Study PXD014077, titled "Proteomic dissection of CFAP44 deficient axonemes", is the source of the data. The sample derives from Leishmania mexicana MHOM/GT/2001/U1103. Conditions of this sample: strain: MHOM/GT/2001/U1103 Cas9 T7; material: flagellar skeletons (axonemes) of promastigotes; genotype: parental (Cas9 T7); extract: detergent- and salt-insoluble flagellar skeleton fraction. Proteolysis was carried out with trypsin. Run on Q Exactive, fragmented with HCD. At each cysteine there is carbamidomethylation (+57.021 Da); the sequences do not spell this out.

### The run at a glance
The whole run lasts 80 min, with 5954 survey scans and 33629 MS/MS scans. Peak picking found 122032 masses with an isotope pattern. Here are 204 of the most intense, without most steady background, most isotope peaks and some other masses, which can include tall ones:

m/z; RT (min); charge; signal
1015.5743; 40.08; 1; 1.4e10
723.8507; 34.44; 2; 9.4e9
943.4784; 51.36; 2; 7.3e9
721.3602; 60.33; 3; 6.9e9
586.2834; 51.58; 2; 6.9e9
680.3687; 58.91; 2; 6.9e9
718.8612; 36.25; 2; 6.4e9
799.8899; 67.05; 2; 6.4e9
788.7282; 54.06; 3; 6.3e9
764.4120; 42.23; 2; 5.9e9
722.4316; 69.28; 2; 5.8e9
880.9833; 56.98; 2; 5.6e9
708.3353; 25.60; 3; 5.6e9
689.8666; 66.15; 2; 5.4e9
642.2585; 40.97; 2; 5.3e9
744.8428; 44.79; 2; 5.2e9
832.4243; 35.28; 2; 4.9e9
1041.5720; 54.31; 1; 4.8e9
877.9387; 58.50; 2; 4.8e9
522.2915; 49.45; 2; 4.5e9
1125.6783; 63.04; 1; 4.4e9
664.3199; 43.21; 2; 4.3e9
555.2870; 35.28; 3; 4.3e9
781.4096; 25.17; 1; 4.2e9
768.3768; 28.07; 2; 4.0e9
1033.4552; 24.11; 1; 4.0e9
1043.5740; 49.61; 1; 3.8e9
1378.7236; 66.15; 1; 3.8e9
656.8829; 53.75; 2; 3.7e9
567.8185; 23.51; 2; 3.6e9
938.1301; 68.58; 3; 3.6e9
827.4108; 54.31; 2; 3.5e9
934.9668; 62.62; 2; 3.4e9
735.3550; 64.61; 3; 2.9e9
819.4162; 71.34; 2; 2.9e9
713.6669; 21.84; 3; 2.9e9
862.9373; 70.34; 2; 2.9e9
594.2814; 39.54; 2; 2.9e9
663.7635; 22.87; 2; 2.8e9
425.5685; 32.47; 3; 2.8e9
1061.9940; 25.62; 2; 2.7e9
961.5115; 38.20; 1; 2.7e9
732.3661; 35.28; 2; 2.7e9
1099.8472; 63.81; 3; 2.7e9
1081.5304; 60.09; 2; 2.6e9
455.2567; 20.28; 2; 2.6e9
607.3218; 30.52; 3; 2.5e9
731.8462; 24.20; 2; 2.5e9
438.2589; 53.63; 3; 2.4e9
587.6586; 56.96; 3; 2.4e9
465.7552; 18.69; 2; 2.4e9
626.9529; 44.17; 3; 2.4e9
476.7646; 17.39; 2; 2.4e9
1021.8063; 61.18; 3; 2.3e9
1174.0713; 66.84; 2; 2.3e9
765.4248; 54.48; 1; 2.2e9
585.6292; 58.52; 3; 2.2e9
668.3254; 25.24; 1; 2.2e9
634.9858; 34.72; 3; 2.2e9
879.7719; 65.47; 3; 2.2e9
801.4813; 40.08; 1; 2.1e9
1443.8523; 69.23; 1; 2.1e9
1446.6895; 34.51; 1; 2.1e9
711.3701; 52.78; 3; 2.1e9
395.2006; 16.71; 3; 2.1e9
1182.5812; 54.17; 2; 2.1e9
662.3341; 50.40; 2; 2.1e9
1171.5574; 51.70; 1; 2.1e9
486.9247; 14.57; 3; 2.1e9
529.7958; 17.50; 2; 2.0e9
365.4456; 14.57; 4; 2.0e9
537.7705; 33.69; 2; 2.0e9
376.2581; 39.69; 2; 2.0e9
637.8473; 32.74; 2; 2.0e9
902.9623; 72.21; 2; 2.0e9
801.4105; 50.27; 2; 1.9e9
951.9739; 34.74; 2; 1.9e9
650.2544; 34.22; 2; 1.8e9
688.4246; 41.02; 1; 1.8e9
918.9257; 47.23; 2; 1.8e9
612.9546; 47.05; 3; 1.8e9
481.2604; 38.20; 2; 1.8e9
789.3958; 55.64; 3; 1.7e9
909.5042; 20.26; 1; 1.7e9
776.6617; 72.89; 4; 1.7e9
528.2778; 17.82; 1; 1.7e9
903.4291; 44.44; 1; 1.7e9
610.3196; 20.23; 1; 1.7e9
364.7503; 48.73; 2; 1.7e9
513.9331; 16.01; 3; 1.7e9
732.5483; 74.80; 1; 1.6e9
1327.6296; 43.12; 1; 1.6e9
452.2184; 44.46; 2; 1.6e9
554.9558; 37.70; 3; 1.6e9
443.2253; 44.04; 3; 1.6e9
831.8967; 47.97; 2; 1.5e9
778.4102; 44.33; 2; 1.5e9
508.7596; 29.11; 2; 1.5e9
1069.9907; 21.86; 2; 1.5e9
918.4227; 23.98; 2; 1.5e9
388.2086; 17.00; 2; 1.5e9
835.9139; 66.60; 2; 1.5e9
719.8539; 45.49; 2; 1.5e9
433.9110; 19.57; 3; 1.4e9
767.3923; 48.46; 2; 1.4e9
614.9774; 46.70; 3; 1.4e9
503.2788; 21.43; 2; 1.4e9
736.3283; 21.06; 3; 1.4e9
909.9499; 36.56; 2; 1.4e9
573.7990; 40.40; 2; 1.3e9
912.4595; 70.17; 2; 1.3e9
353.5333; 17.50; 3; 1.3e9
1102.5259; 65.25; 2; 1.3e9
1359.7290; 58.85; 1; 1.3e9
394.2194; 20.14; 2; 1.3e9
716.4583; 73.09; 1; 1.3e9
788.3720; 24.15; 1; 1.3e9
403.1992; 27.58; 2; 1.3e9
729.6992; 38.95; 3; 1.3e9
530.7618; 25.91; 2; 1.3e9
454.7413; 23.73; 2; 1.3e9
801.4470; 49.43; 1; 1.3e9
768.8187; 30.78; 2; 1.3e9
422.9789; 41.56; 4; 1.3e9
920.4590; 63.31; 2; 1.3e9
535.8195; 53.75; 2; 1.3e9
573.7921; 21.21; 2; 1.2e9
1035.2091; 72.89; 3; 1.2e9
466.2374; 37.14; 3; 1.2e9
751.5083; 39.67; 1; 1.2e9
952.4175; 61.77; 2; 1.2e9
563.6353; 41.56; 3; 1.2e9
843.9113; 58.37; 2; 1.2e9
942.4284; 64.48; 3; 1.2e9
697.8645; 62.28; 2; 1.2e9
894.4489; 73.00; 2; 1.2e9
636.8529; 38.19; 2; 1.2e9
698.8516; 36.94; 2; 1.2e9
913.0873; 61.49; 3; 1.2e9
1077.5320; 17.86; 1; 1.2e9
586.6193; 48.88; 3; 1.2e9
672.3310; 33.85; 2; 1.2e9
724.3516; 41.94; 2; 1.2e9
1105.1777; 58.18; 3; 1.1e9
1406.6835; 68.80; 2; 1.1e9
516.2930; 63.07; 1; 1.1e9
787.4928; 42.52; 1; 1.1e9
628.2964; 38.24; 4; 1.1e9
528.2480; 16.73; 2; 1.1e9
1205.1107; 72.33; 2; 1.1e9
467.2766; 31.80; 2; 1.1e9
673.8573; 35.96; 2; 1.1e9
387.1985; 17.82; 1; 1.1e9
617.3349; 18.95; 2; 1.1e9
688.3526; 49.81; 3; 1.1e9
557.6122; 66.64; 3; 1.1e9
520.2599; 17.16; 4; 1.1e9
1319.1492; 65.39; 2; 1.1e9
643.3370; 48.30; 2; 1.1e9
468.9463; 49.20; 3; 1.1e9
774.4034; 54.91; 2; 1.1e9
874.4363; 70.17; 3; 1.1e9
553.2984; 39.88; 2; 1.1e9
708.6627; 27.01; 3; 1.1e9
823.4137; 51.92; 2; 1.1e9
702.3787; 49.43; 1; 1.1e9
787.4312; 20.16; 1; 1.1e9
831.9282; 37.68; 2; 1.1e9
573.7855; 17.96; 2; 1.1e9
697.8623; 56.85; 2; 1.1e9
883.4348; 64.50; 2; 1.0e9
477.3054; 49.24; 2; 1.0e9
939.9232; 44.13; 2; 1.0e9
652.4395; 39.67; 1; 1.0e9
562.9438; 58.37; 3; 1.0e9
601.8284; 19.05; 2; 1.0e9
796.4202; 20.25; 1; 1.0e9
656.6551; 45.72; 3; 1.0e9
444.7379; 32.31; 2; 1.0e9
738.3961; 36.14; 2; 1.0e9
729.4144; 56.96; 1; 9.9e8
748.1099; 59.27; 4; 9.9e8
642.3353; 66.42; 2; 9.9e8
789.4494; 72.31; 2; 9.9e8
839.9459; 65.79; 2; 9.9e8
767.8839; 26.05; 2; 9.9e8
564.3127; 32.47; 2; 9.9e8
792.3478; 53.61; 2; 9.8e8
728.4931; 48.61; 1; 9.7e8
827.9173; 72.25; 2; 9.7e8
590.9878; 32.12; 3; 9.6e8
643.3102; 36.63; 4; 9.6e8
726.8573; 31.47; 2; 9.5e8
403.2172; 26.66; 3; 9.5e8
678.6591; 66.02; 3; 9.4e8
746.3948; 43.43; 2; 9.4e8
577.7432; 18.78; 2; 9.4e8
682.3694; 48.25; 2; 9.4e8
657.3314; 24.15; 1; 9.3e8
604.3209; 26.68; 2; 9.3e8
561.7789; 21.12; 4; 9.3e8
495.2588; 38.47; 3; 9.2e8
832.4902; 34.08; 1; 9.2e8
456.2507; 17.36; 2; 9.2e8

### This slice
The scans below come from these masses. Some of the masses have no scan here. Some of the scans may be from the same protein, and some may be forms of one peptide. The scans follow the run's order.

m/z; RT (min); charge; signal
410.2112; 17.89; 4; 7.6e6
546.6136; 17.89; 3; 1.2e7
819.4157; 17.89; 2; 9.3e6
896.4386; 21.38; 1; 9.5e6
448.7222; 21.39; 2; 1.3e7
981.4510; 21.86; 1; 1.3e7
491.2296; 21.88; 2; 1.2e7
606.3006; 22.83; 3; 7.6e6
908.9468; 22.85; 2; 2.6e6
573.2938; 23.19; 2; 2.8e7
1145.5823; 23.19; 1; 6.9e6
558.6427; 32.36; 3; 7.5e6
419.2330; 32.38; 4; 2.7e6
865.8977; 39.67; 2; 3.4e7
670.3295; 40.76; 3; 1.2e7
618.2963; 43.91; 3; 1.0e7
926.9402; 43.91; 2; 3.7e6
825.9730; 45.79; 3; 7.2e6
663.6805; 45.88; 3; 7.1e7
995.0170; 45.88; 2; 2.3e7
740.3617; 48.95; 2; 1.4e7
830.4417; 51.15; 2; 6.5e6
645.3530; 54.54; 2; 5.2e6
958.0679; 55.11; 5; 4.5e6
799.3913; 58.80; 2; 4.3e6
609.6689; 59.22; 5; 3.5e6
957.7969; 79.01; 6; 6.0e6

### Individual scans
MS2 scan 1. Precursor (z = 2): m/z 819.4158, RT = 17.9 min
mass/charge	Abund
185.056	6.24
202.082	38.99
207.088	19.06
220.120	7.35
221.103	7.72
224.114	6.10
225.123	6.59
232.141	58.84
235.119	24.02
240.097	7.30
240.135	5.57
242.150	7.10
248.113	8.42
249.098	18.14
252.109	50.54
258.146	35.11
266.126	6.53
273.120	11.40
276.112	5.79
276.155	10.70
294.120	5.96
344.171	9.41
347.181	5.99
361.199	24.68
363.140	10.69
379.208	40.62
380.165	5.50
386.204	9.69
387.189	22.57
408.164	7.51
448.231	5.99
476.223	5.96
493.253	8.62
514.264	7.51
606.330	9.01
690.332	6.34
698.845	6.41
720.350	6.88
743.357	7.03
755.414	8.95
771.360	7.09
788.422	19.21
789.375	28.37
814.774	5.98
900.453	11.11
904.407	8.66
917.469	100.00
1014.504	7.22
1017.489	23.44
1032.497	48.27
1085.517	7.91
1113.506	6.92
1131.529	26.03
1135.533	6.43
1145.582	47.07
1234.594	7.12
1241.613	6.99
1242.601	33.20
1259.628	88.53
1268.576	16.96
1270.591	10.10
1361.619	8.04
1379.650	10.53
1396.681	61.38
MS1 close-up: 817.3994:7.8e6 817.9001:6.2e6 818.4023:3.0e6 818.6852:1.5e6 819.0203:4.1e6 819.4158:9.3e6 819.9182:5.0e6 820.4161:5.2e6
Proposed sequence: LQHNLDEREVQEK (confident)
Interpreted peaks: 917.469: y7; 1259.628: y10; 1396.681: y11; 252.109: internal HN; 1032.497: y8; 1145.582: y9; 379.208: b3; 258.146: y2-H2O; 1242.601: y10-NH3; 361.199: b3-H2O; 387.189: y3-NH3; 788.422: y6; 900.453: y7-NH3; 276.155: y2; 1379.650: y11-NH3; 386.204: y3-H2O; 606.330: b5; 493.253: b4; 514.264: internal LDER; 242.150: b2; 1241.613: y10-H2O; 225.123: b2-NH3; 266.126: internal QH; 698.845: y11 2+; 690.332: y11-NH3 2+; 224.114: internal HN-CO; 476.223: b4-NH3; 380.165: internal QHN

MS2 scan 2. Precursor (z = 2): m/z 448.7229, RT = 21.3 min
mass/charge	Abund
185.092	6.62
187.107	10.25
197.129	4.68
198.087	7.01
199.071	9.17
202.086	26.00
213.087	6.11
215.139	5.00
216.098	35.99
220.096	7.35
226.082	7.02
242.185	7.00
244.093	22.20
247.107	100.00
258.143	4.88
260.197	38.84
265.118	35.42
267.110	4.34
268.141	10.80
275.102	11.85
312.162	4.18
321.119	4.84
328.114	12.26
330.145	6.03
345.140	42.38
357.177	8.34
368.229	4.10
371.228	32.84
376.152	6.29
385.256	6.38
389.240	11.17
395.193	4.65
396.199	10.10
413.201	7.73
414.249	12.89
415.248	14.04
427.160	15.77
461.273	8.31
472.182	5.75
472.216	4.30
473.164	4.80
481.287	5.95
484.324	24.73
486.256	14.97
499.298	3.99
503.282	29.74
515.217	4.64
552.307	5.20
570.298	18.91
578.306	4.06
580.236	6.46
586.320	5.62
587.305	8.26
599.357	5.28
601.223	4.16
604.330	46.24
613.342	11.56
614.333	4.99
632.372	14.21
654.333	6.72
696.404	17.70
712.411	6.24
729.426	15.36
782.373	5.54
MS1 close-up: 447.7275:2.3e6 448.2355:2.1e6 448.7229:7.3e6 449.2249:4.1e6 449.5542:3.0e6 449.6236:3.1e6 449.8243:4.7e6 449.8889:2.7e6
Proposed sequence: EYTNELK (probable)
Interpreted peaks: 604.330: y5; 345.140: internal TNE; 260.197: y2; 265.118: a2; 371.228: y3-H2O; 503.282: y4; 486.256: y4-NH3; 275.102: b2-H2O; 389.240: y3; 357.177: internal NEL; 587.305: y5-NH3; 242.185: y2-H2O; 376.152: b3-H2O; 586.320: y5-H2O

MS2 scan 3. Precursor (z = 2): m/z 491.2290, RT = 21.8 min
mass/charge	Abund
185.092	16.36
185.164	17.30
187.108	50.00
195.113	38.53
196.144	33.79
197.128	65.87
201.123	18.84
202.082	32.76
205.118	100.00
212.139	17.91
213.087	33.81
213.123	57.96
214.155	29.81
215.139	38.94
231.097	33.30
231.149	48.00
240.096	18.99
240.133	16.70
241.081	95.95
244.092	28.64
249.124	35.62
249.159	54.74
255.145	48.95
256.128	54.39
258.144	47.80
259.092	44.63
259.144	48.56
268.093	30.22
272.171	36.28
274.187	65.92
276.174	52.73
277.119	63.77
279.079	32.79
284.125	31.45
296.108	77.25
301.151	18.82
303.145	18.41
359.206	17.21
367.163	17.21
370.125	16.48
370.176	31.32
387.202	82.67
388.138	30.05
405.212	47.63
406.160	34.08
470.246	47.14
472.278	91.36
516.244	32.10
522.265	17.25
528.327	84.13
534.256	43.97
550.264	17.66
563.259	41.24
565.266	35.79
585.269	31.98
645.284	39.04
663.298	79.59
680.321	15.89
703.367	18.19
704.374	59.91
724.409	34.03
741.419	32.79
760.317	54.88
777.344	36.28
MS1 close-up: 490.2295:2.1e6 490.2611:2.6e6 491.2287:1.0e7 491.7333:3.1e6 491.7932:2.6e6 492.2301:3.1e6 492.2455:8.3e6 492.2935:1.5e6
Proposed sequence: KFEEENSV (confident)
Interpreted peaks: 205.118: y2; 387.202: b3-H2O; 663.298: b5; 760.317: b6-NH3; 276.174: b2; 187.108: y2-H2O; 259.144: b2-NH3; 405.212: b3; 534.256: b4; 645.284: b5-H2O; 777.344: b6; 406.160: internal FEE; 516.244: b4-H2O; 388.138: internal EEE; 301.151: y3-H2O; 370.125: internal EEE-H2O

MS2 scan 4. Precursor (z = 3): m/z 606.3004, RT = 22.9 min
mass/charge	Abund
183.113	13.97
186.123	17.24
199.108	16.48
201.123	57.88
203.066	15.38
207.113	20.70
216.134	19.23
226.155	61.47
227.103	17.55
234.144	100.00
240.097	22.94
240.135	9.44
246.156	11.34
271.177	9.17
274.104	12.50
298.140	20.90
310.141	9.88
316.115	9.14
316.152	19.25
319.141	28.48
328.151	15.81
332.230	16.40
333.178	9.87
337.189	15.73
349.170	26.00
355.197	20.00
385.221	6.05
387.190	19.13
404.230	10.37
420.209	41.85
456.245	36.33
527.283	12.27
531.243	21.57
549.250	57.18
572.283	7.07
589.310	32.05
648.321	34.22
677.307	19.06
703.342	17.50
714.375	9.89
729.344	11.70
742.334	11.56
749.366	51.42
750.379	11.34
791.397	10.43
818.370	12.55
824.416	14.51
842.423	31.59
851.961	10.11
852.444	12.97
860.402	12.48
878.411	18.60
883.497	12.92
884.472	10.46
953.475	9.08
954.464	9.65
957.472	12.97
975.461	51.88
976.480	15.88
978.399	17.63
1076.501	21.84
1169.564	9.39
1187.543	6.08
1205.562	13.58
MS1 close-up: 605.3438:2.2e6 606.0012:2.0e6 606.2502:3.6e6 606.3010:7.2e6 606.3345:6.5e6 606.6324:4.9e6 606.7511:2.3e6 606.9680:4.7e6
Proposed sequence: LSDAPKETPETVEADSK (confident)
Interpreted peaks: 234.144: y2; 226.155: internal PK; 201.123: b2; 549.250: y5; 975.461: y9; 749.366: y7; 420.209: y4; 456.245: internal PKET; 648.321: y6; 842.423: b8; 349.170: y3; 1076.501: y10; 531.243: y5-H2O; 298.140: b3-H2O; 355.197: internal PKE; 316.152: b3; 216.134: y2-H2O; 387.190: b4; 878.411: y8; 227.103: internal PE; 199.108: internal TP; 328.151: internal ETP; 337.189: internal PKE-H2O; 203.066: internal SD; 824.416: b8-H2O; 183.113: b2-H2O; 1205.562: y11; 274.104: internal SDA; 860.402: y8-H2O; 310.141: internal ETP-H2O; 1169.564: b11; 316.115: internal EAD; 1187.543: y11-H2O

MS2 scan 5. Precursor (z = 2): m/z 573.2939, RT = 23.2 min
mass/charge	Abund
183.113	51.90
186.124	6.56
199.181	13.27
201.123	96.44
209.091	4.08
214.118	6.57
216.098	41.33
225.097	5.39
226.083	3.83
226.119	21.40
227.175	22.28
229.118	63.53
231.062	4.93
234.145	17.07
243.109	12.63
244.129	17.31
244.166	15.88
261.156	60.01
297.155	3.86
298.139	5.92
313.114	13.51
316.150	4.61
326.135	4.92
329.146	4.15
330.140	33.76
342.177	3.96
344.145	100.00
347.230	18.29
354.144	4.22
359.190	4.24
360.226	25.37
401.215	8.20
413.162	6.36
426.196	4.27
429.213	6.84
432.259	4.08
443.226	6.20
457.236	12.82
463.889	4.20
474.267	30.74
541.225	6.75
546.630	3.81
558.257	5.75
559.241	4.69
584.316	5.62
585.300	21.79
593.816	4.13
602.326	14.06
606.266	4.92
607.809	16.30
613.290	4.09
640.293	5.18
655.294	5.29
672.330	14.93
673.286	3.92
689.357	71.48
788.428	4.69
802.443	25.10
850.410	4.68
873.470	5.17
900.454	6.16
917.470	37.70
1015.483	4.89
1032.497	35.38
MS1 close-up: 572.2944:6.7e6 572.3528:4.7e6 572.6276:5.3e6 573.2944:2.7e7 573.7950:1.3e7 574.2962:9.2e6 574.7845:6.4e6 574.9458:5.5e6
Proposed sequence: LDDLSQNVNK (confident)
Interpreted peaks: 344.145: b3; 201.123: a2; 689.357: y6; 229.118: b2; 261.156: y2; 216.098: internal SQ; 917.470: y8; 1032.497: y9; 330.140: internal SQN; 474.267: y4; 360.226: y3; 802.443: y7; 585.300: y5-NH3; 244.129: y2-NH3; 602.326: y5; 243.109: internal QN; 429.213: internal SQNV; 214.118: internal NV; 186.124: internal NV-CO; 443.226: internal LSQN; 655.294: b6-NH3; 231.062: internal DD; 326.135: b3-H2O; 316.150: a3; 342.177: internal QNV

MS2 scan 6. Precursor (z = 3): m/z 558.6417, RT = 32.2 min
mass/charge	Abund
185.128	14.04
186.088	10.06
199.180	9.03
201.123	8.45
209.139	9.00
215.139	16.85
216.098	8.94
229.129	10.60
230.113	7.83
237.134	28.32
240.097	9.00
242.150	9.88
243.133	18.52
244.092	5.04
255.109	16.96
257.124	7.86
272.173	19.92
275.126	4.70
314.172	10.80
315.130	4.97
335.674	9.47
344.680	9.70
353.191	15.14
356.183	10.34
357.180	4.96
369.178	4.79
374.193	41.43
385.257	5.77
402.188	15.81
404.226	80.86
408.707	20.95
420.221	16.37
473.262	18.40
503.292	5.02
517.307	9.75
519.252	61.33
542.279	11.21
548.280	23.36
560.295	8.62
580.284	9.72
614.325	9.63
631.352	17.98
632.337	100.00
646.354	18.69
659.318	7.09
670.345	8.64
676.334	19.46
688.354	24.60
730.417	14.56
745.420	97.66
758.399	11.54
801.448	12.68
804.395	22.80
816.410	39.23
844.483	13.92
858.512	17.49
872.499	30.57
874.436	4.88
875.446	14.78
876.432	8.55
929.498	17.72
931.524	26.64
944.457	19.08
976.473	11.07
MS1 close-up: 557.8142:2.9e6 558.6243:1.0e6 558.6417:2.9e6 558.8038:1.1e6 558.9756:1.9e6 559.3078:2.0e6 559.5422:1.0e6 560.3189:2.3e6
Proposed sequence: VHHVSQQLLLDSAAR (confident)
Interpreted peaks: 632.337: y6; 745.420: y7; 404.226: y4; 519.252: y5; 374.193: b3; 816.410: b7; 237.134: b2; 688.354: b6; 408.707: b7 2+; 473.262: b4; 929.498: b8; 858.512: y8; 542.279: b5-H2O; 229.129: y2-NH3; 356.183: b3-H2O; 242.150: internal QL; 344.680: b6 2+; 614.325: y6-H2O; 335.674: b6-H2O 2+; 209.139: a2; 216.098: internal SQ; 670.345: b6-H2O; 560.295: b5; 257.124: internal QQ; 230.113: internal SAA; 275.126: internal HH

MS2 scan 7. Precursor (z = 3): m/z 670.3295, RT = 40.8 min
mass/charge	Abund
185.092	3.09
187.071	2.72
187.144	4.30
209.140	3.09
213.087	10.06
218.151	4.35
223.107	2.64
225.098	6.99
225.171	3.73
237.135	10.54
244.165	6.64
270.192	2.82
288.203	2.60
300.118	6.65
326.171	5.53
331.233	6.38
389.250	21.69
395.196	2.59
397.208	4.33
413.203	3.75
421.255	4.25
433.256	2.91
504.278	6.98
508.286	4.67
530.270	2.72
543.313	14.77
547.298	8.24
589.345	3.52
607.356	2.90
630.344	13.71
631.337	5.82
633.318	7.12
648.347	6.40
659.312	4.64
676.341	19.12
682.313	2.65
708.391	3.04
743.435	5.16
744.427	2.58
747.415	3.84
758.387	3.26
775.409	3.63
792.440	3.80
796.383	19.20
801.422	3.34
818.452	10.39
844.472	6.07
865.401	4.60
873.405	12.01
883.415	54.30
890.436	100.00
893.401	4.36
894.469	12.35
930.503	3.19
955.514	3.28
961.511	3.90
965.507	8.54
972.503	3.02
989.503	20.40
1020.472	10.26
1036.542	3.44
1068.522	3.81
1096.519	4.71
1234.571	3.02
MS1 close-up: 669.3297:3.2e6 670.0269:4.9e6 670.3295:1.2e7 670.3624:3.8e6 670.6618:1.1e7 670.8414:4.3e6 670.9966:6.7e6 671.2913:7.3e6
Proposed sequence: RLYNEVDVHSYEDTLR (confident)
Interpreted peaks: 890.436: b7; 883.415: y7; 389.250: y3; 989.503: b8; 796.383: y6; 676.341: b5; 873.405: b7-NH3; 237.135: internal VH; 1020.472: y8; 547.298: b4; 633.318: y5; 225.098: internal HS; 504.278: y4; 648.347: a5; 659.312: b5-NH3; 865.401: y7-H2O; 961.511: a8; 747.415: a6; 775.409: b6; 758.387: b6-NH3; 209.140: internal VH-CO; 1234.571: y10; 433.256: b3; 270.192: b2; 530.270: b4-NH3; 288.203: y2

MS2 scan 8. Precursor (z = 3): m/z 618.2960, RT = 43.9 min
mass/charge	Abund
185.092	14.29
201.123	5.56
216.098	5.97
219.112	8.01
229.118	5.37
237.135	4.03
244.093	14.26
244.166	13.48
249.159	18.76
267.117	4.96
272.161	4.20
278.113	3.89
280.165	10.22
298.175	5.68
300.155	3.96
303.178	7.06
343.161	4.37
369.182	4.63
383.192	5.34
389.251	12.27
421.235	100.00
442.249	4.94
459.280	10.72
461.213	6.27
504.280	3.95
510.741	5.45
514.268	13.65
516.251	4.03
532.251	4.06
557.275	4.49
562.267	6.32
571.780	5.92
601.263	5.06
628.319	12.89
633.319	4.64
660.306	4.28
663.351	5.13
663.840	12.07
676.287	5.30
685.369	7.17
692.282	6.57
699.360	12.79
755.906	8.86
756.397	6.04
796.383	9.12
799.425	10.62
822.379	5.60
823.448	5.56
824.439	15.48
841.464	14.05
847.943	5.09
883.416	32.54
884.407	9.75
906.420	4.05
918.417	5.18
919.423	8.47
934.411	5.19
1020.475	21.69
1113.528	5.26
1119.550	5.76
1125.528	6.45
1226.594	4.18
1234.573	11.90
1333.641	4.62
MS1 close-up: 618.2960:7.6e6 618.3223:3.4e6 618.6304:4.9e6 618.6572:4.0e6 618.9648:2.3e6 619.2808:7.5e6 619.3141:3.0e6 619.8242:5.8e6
Compared with scan 7, this peptide measures about 156.10 Da lighter. Shared peaks include that scan's y3, y4, y5, y6, y7, y8 and y10.
Proposed sequence: LYNEVDVHSYEDTLR (confident)
Interpreted peaks: 883.416: y7; 1020.475: y8; 249.159: a2; 389.251: y3; 1234.573: y10; 796.383: y6; 1119.550: y9; 510.741: y8 2+; 633.319: y5; 1333.641: y11; 343.161: internal NEV; 504.280: y4

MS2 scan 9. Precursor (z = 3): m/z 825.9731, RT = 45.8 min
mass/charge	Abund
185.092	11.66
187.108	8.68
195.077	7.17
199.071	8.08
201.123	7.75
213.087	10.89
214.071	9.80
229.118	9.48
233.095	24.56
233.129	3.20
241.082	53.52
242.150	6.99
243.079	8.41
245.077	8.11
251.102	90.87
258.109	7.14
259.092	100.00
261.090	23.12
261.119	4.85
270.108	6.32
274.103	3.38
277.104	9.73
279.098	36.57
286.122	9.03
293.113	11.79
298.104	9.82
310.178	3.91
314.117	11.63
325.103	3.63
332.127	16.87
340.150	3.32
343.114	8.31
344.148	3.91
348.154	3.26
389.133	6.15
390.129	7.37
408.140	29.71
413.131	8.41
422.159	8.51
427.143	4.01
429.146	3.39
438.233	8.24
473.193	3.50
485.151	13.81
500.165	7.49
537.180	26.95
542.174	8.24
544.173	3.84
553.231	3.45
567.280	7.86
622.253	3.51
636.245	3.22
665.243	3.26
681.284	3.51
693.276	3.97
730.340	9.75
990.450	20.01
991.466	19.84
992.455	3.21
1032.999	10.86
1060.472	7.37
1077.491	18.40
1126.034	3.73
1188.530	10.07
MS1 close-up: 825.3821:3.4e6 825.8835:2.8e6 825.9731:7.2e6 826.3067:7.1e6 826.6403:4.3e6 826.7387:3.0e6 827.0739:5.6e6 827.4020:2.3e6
Proposed sequence: not identified
A peptide near this m/z would explain some peaks: EMALQSPYYEQYK/2 at m/z 825.38, with 261.090: b2; 310.178: y2; 332.127: b3; 438.233: y3; 567.280: y4; 730.340: y5; 990.450: y7; 1077.491: y8

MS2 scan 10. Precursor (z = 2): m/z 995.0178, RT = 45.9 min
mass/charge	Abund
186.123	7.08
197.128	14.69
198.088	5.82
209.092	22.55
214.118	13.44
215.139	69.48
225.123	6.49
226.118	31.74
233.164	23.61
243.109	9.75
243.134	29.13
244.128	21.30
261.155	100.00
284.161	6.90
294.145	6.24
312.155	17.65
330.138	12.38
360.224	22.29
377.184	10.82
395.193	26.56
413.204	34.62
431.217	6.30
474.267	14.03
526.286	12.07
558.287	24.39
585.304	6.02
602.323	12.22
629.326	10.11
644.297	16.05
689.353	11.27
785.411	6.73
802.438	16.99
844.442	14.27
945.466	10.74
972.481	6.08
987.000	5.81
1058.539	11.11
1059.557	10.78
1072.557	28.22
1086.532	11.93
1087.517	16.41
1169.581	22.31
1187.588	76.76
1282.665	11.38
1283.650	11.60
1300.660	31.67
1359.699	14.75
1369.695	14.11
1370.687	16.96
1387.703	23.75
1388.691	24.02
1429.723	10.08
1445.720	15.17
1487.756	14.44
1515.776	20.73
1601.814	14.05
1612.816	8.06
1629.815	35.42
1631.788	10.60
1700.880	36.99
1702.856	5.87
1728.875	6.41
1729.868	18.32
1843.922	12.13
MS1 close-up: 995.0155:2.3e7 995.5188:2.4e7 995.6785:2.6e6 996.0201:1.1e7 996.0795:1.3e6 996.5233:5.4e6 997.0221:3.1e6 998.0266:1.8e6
Against scan 5, the neutral mass is about 843.45 Da heavier. Shared peaks include scan 5's y2, y3, y4, y5, y6 and y7. Moved by the same mass: that scan's b2 to 1072.557 (b10 here), b3 to 1187.588 (b11 here).
Proposed sequence: ELSTISGRLDDLSQNVNK (confident)
Interpreted peaks: 261.155: y2; 1187.588: b11; 215.139: a2; 1700.880: a16; 1629.815: b15; 413.204: b4-H2O; 1300.660: b12; 243.134: b2; 1072.557: b10; 1387.703: b13; 1169.581: b11-H2O; 360.224: y3; 244.128: y2-NH3; 1515.776: b14; 1729.868: y16-NH3; 312.155: b3-H2O; 802.438: y7; 1370.687: b13-NH3; 1445.720: y13; 844.442: b8; 1369.695: b13-H2O; 1601.814: a15; 474.267: y4; 214.118: internal NV; 330.138: internal SQN; 602.323: y5; 526.286: b5-H2O; 1283.650: b12-NH3; 1282.665: b12-H2O; 689.353: y6; 243.109: internal QN; 186.123: internal NV-CO; 785.411: y7-NH3; 225.123: b2-H2O; 1728.875: b16; 431.217: b4; 585.304: y5-NH3

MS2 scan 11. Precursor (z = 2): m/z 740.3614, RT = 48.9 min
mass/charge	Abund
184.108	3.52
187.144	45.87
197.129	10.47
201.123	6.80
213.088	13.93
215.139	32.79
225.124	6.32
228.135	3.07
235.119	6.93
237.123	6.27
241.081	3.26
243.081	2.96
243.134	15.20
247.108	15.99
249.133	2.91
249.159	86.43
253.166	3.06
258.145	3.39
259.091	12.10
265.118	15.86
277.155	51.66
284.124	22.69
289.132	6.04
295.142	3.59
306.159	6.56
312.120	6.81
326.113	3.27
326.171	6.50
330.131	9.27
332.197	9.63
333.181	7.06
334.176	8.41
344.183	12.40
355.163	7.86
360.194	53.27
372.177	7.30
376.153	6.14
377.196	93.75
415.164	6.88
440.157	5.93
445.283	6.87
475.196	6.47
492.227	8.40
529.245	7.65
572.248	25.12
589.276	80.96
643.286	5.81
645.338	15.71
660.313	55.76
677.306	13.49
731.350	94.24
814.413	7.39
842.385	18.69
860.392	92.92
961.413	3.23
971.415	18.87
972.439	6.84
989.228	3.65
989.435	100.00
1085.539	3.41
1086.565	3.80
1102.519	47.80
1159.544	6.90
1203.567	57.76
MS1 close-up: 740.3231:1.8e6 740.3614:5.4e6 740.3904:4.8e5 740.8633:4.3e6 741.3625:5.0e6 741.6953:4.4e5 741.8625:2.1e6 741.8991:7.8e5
Proposed sequence: unknown

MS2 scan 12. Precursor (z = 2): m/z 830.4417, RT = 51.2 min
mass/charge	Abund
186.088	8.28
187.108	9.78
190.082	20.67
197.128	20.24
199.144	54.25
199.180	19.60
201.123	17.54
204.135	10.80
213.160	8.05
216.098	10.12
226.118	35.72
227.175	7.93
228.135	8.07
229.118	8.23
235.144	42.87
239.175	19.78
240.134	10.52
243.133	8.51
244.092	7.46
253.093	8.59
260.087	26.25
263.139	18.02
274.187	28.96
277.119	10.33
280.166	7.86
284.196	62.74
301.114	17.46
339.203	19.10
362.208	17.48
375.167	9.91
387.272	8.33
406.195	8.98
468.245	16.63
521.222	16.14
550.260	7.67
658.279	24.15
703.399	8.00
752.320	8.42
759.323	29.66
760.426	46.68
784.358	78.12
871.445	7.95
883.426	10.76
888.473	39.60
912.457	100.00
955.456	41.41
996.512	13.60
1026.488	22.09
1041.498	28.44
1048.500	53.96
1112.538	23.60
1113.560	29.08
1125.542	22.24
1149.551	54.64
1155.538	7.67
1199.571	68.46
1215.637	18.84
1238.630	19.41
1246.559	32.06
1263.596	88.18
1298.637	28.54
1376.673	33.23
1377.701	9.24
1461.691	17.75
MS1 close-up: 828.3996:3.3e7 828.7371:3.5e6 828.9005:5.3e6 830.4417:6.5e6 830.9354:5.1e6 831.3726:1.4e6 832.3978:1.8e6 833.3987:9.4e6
Proposed sequence: AVLLNTCQGNMALVR (confident)
Interpreted peaks: 1263.596: y11; 284.196: b3; 1149.551: y10; 1048.500: y9; 760.426: y7; 888.473: y8; 1376.673: y12; 1246.559: y11-NH3; 274.187: y2; 883.426: b8-NH3; 387.272: y3; 703.399: y6; 871.445: y8-NH3

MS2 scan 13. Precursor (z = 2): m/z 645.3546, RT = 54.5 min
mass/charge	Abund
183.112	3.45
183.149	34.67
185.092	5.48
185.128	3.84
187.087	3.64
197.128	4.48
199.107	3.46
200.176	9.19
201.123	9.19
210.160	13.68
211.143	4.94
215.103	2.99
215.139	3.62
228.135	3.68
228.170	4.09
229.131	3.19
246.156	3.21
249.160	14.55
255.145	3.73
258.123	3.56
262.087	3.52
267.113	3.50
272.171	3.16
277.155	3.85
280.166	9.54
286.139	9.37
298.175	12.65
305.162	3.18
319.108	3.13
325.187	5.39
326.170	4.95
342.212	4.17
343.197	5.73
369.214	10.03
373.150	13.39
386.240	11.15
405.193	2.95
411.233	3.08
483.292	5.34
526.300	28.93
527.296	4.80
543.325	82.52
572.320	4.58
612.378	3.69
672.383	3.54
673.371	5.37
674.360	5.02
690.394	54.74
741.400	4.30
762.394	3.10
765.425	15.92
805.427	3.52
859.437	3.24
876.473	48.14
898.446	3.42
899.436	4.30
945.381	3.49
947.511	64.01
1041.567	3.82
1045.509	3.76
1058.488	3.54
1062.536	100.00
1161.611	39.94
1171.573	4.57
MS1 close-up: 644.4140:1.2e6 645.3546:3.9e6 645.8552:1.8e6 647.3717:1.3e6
Proposed sequence: KVDAWFPSLAR (confident)
Interpreted peaks: 1062.536: y9; 543.325: y5; 947.511: y8; 690.394: y6; 876.473: y7; 1161.611: y10; 526.300: y5-NH3; 210.160: b2-H2O; 373.150: internal DAW; 298.175: internal PSL; 369.214: internal PSLA; 280.166: internal PSL-H2O; 286.139: internal VDA; 200.176: a2; 201.123: internal SL; 343.197: b3; 185.092: internal PS; 325.187: b3-H2O; 673.371: y6-NH3; 326.170: b3-NH3; 211.143: b2-NH3; 342.212: y3-NH3; 228.170: b2; 185.128: internal LA; 1045.509: y9-NH3; 258.123: internal AW; 672.383: y6-H2O; 183.112: internal SL-H2O; 246.156: y2; 229.131: y2-NH3; 215.103: internal VD; 405.193: internal AWF

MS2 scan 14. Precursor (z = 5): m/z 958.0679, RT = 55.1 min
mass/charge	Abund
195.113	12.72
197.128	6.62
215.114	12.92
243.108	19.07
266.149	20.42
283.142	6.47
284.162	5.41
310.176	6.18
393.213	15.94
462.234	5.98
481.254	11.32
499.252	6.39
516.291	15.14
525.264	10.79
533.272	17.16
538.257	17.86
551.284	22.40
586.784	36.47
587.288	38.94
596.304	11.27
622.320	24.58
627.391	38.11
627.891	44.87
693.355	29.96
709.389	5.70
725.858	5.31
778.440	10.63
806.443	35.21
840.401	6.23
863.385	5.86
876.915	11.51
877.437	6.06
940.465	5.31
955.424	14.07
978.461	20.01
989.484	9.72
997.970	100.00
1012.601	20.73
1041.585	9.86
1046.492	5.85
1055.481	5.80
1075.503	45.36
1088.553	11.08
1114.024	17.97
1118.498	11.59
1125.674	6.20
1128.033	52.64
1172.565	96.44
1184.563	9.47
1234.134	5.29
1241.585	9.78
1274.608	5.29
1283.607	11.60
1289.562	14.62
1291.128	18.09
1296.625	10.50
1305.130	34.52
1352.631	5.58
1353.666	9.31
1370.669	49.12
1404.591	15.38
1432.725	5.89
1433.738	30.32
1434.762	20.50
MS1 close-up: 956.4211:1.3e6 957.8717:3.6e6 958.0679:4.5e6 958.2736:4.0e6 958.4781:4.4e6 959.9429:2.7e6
Proposed sequence: none found

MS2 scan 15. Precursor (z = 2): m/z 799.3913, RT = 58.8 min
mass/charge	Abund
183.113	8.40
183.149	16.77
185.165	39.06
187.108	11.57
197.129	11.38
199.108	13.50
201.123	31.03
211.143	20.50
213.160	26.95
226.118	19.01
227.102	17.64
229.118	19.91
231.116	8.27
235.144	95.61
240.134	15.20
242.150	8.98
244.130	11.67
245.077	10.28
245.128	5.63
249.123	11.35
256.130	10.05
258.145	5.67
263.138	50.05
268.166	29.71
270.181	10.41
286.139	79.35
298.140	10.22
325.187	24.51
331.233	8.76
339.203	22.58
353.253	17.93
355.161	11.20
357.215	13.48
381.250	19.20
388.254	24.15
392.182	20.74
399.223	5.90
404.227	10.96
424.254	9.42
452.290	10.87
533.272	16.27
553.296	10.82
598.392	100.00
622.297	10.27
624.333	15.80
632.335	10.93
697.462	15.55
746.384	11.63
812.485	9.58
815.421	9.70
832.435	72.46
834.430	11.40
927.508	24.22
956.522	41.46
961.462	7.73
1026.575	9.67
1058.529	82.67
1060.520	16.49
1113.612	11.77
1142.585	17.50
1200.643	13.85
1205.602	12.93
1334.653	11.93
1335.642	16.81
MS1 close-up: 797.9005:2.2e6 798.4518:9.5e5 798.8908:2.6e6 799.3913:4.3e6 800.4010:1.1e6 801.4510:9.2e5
Proposed sequence: YVEFPEPLMSTQR selected as M+1 (confident)
Interpreted peaks: 235.144: a2; 1058.529: y9; 832.435: y7; 263.138: b2; 392.182: b3; 1205.602: y10; 1334.653: y11; 404.227: y3; 622.297: y5; 815.421: y7-NH3; 961.462: y8; 245.128: b2-H2O

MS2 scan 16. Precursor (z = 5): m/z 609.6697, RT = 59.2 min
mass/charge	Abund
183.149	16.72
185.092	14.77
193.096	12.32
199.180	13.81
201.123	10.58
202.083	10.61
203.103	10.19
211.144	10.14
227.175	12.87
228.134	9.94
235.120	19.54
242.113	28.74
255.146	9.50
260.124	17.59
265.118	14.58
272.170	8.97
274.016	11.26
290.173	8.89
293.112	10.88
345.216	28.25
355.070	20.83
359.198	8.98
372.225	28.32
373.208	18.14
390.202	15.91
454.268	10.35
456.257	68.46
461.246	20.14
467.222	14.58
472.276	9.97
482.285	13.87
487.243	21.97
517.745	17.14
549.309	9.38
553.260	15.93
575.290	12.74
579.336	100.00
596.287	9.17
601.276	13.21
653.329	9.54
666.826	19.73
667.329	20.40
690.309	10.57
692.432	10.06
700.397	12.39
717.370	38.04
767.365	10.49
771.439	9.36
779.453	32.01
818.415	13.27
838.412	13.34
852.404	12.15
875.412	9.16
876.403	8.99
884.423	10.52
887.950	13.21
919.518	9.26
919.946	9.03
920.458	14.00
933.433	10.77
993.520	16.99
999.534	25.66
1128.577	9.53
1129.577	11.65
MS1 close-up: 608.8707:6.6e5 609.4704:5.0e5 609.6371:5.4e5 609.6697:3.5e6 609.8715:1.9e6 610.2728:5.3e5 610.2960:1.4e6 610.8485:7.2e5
Proposed sequence: unidentified

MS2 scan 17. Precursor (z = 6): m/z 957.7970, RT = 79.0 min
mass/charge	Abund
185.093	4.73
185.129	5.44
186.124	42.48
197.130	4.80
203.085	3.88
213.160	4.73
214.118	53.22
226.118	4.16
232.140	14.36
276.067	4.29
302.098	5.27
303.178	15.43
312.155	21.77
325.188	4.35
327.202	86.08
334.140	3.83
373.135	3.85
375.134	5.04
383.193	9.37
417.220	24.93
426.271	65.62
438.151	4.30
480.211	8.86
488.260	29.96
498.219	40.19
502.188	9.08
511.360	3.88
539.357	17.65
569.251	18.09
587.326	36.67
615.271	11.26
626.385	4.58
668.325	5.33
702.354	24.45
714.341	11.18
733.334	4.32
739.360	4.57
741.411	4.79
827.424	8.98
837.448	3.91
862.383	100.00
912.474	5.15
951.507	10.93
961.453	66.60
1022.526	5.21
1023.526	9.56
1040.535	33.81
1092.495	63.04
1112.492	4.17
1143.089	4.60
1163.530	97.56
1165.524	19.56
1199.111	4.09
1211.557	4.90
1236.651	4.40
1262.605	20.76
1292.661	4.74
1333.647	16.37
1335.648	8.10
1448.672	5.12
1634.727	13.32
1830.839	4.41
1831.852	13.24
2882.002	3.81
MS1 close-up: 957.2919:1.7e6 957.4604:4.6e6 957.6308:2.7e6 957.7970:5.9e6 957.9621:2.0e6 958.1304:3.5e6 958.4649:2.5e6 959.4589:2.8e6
Proposed sequence: none found

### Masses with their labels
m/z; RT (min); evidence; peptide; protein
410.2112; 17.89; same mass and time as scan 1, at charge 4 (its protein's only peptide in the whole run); LQHNLDEREVQEK; Uncharacterized protein (E9B5K5) (rests on one peptide)
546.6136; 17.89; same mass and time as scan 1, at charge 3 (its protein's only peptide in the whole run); LQHNLDEREVQEK; Uncharacterized protein (E9B5K5) (rests on one peptide)
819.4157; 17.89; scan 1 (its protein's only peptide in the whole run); LQHNLDEREVQEK; Uncharacterized protein (E9B5K5) (rests on one peptide)
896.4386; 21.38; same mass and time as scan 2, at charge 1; EYTNELK; Kinesin (E9B687)
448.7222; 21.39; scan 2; EYTNELK; Kinesin (E9B687)
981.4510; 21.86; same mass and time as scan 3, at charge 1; KFEEENSV; Kinesin (E9B687)
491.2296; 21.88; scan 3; KFEEENSV; Kinesin (E9B687)
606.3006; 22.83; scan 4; LSDAPKETPETVEADSK; Kinesin (E9B687)
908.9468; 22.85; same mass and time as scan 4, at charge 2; LSDAPKETPETVEADSK; Kinesin (E9B687)
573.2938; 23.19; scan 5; LDDLSQNVNK; Kinesin (E9B687)
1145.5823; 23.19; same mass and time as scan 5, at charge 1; LDDLSQNVNK; Kinesin (E9B687)
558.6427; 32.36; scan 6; VHHVSQQLLLDSAAR; Kinesin (E9B687)
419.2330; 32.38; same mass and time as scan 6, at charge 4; VHHVSQQLLLDSAAR; Kinesin (E9B687)
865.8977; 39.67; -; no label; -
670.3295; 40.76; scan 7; RLYNEVDVHSYEDTLR; Protein kinase domain-containing protein (E9AU44)
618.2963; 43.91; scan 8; LYNEVDVHSYEDTLR; Protein kinase domain-containing protein (E9AU44)
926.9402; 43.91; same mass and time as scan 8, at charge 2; LYNEVDVHSYEDTLR; Protein kinase domain-containing protein (E9AU44)
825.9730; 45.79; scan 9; no label; -
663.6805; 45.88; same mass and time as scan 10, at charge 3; ELSTISGRLDDLSQNVNK; Kinesin (E9B687)
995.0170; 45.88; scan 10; ELSTISGRLDDLSQNVNK; Kinesin (E9B687)
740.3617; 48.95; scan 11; no label; -
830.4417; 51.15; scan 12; AVLLNTCQGNMALVR; Kinesin (E9B687)
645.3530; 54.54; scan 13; KVDAWFPSLAR; Protein kinase domain-containing protein (E9AU44)
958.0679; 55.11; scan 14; no label; -
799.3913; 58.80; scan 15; YVEFPEPLMSTQR selected as M+1; Protein kinase domain-containing protein (E9AU44)
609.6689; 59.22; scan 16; no label; -
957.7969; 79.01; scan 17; no label; -

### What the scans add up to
- Scans 2, 3, 4, 5, 6, 10 and 12: 7 peptides of Kinesin (LMXM_34_2090, E9B687). These scans cover residues 533-539, 553-567, 597-614, 617-633, 659-673 and 684-691 of its 691 residues.
- Scans 7, 8, 13 and 15: 4 peptides of Protein kinase domain-containing protein (LMXM_36_6090, E9AU44). These scans cover residues 138-153, 221-231 and 270-282 of its 532 residues.